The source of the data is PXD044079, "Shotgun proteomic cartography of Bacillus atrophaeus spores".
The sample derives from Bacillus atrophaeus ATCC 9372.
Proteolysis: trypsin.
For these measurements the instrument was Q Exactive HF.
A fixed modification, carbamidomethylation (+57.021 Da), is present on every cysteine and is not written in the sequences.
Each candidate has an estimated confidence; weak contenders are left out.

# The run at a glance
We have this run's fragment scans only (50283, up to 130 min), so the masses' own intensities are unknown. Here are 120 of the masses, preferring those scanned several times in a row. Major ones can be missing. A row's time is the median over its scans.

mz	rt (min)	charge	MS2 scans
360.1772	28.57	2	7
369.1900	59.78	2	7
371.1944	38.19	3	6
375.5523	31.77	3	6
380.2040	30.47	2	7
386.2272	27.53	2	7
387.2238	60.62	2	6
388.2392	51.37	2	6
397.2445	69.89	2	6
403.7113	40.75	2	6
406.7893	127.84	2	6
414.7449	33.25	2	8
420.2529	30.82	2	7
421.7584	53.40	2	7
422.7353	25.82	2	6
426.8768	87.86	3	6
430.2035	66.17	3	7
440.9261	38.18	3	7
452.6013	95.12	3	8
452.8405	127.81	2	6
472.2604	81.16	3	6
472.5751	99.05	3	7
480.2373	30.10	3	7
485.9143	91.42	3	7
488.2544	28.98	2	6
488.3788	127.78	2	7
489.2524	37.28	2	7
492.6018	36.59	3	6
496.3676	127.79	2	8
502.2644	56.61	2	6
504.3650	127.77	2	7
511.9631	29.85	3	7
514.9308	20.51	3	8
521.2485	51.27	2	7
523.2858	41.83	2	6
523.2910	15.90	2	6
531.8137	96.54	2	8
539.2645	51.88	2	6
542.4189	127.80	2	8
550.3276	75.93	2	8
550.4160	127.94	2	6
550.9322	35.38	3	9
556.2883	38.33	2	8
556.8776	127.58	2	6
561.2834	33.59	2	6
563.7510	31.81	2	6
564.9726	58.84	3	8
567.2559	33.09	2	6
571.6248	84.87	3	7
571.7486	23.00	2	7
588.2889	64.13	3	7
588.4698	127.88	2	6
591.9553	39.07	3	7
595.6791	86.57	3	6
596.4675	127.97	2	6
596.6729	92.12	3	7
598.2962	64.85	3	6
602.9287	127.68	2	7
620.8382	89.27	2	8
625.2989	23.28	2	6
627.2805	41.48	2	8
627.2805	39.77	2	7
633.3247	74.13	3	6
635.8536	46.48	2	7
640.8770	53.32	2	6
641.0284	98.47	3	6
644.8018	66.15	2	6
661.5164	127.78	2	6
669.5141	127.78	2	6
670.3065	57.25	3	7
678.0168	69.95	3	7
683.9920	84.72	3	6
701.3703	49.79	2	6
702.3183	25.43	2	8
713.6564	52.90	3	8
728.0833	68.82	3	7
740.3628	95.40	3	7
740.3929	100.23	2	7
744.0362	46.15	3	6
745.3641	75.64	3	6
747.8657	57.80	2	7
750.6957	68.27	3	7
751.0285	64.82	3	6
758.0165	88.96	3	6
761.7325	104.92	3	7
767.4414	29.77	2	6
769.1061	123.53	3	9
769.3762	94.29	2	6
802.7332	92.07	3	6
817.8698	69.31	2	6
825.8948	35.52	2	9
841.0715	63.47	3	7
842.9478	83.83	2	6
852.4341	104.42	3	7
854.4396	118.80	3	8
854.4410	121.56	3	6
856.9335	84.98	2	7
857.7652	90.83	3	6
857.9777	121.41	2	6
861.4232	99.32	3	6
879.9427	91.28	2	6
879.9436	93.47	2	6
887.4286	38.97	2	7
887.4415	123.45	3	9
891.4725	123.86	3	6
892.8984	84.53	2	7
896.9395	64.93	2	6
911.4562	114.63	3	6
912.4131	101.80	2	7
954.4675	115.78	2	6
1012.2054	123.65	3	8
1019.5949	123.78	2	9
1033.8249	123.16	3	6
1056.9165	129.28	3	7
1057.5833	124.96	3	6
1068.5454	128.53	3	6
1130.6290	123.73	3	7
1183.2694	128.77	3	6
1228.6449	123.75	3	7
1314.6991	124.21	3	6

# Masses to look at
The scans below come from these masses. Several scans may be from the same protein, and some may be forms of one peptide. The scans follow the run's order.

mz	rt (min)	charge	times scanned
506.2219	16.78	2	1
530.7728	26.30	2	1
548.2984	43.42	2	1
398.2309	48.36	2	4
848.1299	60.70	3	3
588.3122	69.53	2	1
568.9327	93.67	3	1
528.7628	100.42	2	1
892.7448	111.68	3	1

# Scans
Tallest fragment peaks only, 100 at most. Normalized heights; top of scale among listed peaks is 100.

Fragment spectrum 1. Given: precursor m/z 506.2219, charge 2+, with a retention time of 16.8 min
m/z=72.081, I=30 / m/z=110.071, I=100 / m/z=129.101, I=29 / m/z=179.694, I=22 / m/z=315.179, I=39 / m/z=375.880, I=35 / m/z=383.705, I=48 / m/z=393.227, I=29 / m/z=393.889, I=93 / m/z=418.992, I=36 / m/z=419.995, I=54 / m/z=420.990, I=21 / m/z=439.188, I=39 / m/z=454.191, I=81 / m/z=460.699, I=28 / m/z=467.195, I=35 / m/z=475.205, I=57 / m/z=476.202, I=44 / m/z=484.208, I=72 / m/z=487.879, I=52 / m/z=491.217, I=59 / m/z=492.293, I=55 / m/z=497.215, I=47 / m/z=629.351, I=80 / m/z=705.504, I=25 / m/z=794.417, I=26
ID: no reliable match

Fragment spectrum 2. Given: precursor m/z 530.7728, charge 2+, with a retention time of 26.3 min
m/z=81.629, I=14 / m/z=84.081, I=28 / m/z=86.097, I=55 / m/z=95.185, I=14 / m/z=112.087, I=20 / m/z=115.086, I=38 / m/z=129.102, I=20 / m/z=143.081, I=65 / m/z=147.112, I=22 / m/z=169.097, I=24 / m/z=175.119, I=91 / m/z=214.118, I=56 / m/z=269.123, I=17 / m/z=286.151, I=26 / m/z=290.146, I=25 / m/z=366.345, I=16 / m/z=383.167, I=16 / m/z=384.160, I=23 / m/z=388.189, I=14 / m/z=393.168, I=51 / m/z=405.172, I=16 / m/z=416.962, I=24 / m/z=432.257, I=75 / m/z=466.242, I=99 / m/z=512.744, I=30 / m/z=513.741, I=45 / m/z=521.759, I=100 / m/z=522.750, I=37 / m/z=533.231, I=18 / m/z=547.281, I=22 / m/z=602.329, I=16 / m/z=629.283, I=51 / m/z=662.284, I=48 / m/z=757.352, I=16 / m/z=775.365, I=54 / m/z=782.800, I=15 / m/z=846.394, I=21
ID: ERLDDVSAR 98%
Source protein: Putative cysteine ligase BshC (bshC, A0ABN3Z9N7)
Fragment matches:
mz,ion
86.097,immonium L/I
112.087,immonium R-NH3
175.119,y1
269.123,b2-NH3
286.151,b2
432.257,y4
466.242,y8++
521.759,parent-H2O++
547.281,y5
629.283,b5
Likely co-fragmented peptide: AAAALEQDDR, charge 2, m/z 530.26; its peaks: b2 143.081, b3 214.118, y2 290.146, y3 405.172, y4 533.231, y7 846.394

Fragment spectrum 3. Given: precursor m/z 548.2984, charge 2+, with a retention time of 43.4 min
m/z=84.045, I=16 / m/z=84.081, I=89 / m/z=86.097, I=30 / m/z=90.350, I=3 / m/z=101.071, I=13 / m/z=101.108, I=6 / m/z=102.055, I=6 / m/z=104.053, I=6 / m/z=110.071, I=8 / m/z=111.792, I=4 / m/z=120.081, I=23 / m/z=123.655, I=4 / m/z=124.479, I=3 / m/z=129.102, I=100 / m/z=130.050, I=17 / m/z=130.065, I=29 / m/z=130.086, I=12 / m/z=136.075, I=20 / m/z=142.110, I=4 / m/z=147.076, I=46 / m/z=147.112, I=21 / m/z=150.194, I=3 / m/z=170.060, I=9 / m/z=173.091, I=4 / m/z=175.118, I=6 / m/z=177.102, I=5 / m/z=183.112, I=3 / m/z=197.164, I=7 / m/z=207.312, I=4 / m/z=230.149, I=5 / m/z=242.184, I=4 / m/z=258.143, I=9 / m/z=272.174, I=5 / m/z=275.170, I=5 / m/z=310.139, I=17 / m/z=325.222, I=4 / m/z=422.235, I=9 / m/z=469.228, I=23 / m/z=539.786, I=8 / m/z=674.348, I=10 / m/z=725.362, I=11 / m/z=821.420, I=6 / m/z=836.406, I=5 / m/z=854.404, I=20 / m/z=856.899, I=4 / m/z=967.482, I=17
ID: KLETAMFQK 99%
Source protein: Putative cysteine ligase BshC (bshC, A0ABN3Z9N7)
Fragment matches:
mz,ion
84.045,immonium E-H2O
84.081,immonium K-NH3
86.097,immonium L/I
101.071,immonium Q
101.108,a1
102.055,immonium E
104.053,immonium M
120.081,immonium F
129.102,y1-H2O
130.086,y1-NH3
147.112,y1
242.184,b2
258.143,y2-NH3
275.170,y2
422.235,y3
539.786,parent-NH3++
674.348,b6
725.362,y6
821.420,b7
836.406,y7-H2O
854.404,y7
967.482,y8

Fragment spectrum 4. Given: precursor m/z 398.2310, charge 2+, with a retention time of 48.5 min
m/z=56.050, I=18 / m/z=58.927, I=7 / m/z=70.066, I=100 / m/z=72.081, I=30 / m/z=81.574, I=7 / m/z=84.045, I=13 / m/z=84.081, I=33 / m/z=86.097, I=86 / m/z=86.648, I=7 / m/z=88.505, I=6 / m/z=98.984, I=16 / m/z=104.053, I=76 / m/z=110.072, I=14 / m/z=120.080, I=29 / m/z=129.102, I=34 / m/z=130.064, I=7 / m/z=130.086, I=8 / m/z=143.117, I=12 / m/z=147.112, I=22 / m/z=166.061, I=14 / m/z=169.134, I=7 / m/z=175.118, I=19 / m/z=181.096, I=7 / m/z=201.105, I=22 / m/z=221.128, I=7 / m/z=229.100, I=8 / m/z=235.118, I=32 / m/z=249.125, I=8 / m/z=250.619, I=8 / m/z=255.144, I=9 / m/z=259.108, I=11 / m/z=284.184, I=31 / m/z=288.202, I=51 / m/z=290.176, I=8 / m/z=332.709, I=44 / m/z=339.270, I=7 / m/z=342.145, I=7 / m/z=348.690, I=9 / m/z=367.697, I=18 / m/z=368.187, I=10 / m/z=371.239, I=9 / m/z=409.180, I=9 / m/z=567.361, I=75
ID: MPPVVPR 95%
Source protein: Putative cysteine ligase BshC (bshC, A0ABN3Z9N7)
Fragment matches:
mz,ion
70.066,immonium P
72.081,immonium V
104.053,immonium M
175.118,y1
201.105,a2
229.100,b2
255.144,y2-NH3
284.184,y5++
332.709,y6++
371.239,y3
567.361,y5

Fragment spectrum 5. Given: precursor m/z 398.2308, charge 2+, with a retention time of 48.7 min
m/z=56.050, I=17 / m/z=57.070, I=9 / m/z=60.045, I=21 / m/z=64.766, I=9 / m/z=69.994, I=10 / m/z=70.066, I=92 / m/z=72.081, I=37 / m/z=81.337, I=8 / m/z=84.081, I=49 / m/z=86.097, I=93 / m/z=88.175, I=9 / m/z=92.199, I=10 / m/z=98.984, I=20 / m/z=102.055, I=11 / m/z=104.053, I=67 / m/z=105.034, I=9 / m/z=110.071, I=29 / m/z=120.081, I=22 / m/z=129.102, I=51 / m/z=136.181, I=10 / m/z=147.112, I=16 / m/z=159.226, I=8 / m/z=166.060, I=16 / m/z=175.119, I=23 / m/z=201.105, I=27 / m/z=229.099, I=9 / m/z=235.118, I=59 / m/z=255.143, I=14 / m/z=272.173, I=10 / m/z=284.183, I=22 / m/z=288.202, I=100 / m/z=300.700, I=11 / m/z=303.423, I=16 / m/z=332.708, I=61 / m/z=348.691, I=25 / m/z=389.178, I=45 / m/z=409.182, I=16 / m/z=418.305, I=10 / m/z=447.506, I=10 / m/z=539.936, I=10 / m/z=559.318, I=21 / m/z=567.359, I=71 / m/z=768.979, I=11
Same precursor as scan 4 and at about the same time. Recurring here: scan 4's b2, y1, y5, y5++ and y6++.
ID: MPPVVPR 95%
Source protein: Putative cysteine ligase BshC (bshC, A0ABN3Z9N7)
Fragment matches:
mz,ion
70.066,immonium P
72.081,immonium V
104.053,immonium M
175.119,y1
201.105,a2
229.099,b2
255.143,y2-NH3
272.173,y2
284.183,y5++
332.708,y6++
567.359,y5

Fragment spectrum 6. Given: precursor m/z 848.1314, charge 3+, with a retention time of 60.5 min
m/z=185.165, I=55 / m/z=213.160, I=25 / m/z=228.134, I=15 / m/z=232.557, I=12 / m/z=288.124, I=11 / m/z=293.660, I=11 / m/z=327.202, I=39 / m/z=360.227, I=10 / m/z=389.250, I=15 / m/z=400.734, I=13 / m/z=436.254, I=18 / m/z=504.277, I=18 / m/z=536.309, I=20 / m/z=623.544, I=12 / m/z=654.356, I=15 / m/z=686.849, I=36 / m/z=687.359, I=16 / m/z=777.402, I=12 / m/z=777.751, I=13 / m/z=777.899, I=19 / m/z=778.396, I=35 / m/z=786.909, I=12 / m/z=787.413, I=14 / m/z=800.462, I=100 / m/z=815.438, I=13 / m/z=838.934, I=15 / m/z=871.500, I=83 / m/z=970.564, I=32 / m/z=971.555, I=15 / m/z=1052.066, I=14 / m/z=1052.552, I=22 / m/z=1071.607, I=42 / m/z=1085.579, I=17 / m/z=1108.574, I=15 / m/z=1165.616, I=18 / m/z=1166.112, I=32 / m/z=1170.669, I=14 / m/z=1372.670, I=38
ID: NIVLTQSPASLAVSLGQRATISCR 60%
Fragment matches:
mz,ion
228.134,b2
327.202,b3
1052.066,y20++
1108.574,y21++

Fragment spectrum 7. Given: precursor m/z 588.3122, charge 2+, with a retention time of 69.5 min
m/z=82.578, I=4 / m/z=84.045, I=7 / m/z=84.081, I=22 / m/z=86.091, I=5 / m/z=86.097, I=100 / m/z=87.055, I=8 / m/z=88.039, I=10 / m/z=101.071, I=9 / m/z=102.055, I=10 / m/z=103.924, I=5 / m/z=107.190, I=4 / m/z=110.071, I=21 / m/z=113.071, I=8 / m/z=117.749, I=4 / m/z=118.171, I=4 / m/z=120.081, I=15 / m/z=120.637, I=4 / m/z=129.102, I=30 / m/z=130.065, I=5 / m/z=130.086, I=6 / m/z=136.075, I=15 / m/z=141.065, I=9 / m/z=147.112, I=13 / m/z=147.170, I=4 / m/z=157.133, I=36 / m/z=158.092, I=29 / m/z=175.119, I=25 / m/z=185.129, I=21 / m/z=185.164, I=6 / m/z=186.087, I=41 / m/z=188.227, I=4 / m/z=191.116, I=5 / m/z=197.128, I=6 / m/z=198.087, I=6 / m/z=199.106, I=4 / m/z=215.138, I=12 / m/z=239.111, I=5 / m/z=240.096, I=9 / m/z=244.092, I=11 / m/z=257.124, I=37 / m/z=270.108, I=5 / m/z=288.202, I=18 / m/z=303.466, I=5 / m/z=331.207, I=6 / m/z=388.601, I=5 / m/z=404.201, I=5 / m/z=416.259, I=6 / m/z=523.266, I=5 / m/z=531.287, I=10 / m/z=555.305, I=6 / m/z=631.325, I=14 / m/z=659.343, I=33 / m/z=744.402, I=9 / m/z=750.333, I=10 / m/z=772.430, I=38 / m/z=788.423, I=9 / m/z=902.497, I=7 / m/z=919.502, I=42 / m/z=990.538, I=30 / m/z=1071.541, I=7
ID: NAAFIQDQLR 99%
Source protein: Putative cysteine ligase BshC (bshC, A0ABN3Z9N7)
Fragment matches:
mz,ion
84.045,immonium Q-NH3
86.097,immonium L/I
87.055,a1
88.039,immonium D
101.071,immonium Q
120.081,immonium F
158.092,a2
175.119,y1
186.087,b2
239.111,b3-H2O
240.096,b3-NH3
244.092,QD internal
257.124,b3
288.202,y2
416.259,y3
531.287,y4
659.343,y5
772.430,y6
919.502,y7
990.538,y8

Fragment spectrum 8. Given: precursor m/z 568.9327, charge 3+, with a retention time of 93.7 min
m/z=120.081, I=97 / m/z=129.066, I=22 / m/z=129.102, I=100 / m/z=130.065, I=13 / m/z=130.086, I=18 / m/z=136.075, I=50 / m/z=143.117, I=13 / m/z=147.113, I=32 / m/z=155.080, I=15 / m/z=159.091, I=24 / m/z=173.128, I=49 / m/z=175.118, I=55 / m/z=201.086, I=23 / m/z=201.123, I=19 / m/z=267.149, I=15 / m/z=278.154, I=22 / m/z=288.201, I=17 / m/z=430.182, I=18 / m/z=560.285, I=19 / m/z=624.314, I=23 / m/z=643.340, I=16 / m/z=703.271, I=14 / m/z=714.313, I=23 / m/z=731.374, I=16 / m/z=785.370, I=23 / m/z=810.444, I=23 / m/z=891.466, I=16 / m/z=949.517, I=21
ID: not identified

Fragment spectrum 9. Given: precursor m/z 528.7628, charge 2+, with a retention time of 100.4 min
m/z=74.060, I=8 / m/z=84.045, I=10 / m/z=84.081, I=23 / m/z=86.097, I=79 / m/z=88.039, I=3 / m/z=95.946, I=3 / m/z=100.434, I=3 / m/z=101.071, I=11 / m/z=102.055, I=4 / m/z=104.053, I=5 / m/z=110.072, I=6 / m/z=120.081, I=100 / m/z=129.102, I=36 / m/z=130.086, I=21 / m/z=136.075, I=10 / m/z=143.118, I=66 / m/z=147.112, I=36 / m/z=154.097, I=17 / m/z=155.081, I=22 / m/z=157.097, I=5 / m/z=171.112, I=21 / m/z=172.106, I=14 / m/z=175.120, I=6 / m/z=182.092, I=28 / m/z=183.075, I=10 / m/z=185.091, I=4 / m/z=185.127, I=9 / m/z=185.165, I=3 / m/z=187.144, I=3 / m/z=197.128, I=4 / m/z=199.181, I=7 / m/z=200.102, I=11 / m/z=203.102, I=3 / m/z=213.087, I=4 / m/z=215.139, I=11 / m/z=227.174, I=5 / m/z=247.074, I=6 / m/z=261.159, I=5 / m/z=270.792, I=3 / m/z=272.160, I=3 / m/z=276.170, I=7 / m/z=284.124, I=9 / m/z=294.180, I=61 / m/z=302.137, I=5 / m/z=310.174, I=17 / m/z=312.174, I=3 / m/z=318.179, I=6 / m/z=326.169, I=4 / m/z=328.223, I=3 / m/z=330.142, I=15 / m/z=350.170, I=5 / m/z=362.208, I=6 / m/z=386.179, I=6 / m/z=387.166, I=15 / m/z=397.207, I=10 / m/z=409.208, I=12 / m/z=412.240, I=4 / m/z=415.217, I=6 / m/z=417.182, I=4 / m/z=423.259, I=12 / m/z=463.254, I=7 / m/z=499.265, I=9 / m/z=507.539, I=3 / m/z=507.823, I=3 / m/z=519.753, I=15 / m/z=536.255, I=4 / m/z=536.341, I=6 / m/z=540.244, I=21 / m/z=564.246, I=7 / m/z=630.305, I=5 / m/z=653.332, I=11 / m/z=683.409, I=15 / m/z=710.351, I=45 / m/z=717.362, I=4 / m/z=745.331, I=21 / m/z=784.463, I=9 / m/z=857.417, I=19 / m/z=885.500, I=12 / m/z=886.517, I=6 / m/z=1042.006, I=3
ID: QAFGLMDFK 99%
Source protein: Putative cysteine ligase BshC (bshC, A0ABN3Z9N7)
Fragment matches:
mz,ion
84.045,immonium Q-NH3
84.081,immonium K-NH3
86.097,immonium L/I
88.039,immonium D
101.071,a1
104.053,immonium M
120.081,immonium F
129.102,y1-H2O
130.086,y1-NH3
147.112,y1
172.106,a2
182.092,b2-H2O
183.075,b2-NH3
200.102,b2
247.074,MD internal
276.170,y2-H2O
294.180,y2
318.179,FGL internal
330.142,b3-NH3
386.179,b4-H2O
387.166,b4-NH3
409.208,y3
417.182,GLMD internal
499.265,b5-H2O
519.753,parent-H2O++
540.244,y4
630.305,b6-H2O
653.332,y5
710.351,y6
745.331,b7-H2O
857.417,y7
Likely co-fragmented peptide: GLTTFILYK, charge 2, m/z 528.31; its peaks: b2 171.112, b3 272.160, y2 310.174, y3 423.259, y4 536.341, y5 683.409, y6 784.463, y7 885.500

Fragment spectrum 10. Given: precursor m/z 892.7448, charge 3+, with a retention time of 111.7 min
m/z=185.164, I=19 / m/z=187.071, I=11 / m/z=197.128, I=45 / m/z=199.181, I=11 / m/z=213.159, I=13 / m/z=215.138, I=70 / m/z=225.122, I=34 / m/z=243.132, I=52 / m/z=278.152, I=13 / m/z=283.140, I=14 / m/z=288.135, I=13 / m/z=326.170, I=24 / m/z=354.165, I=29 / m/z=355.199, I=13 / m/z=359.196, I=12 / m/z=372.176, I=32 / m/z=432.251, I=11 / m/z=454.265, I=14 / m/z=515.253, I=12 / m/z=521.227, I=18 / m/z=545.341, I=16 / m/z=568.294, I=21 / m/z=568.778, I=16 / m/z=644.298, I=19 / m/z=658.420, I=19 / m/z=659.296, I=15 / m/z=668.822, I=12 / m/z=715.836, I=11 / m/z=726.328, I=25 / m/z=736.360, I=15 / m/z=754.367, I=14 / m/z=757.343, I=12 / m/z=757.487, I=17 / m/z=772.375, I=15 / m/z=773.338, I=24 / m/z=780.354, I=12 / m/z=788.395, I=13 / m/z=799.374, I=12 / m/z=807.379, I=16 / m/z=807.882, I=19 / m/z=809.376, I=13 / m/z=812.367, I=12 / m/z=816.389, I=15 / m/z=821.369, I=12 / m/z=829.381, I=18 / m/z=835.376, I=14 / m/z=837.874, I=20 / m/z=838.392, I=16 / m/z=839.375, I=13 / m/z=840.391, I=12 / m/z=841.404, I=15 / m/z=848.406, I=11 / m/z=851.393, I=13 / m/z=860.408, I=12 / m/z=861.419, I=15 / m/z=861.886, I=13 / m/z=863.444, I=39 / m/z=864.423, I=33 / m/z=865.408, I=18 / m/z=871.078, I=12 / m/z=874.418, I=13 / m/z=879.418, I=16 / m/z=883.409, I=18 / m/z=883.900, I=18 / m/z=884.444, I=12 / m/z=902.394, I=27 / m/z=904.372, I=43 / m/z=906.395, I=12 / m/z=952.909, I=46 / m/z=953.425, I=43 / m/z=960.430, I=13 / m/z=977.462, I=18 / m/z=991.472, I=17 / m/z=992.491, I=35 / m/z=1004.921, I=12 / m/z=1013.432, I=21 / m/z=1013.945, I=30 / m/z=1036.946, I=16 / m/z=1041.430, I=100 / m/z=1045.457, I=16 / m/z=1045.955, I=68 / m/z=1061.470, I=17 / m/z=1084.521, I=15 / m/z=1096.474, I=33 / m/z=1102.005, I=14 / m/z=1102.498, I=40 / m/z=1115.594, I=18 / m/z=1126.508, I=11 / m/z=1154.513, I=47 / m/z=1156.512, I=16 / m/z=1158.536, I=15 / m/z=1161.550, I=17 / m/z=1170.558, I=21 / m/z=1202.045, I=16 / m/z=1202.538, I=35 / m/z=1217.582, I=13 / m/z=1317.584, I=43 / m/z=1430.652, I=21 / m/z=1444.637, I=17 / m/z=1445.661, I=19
ID: ELELTWTEDELYIHMEENPER 99%
Source protein: Putative cysteine ligase BshC (bshC, A0ABN3Z9N7)
Fragment matches:
mz,ion
215.138,a2
225.122,b2-H2O
243.132,b2
354.165,b3-H2O
372.176,b3
515.253,y4
521.227,y8++
568.294,b5-H2O
644.298,y5
659.296,y10++
715.836,y11++
754.367,b6-H2O
772.375,b6
773.338,y6
780.354,y12++
837.874,y13++
902.394,y14++
904.372,y7
952.909,y15++
1036.946,y16-H2O++
1041.430,y8
1045.955,y16++
1096.474,y17++
1154.513,y9
1317.584,y10
1430.652,y11

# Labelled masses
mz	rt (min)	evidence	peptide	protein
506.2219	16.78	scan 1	no label	-
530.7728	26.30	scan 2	ERLDDVSAR	bshC
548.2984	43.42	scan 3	KLETAMFQK	bshC
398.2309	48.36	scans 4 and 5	MPPVVPR	bshC
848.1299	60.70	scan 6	NIVLTQSPASLAVSLGQRATISCR (uncertain)	-
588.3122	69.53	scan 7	NAAFIQDQLR	bshC
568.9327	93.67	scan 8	no label	-
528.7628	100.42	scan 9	QAFGLMDFK	bshC
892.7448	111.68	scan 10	ELELTWTEDELYIHMEENPER	bshC

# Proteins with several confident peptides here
- Scans 2, 3, 4, 5, 7, 9 and 10: 6 peptides of Putative cysteine ligase BshC (bshC, A0ABN3Z9N7). These scans cover residues 41-49, 239-247, 306-326, 362-377 and 458-467 of its 539 residues.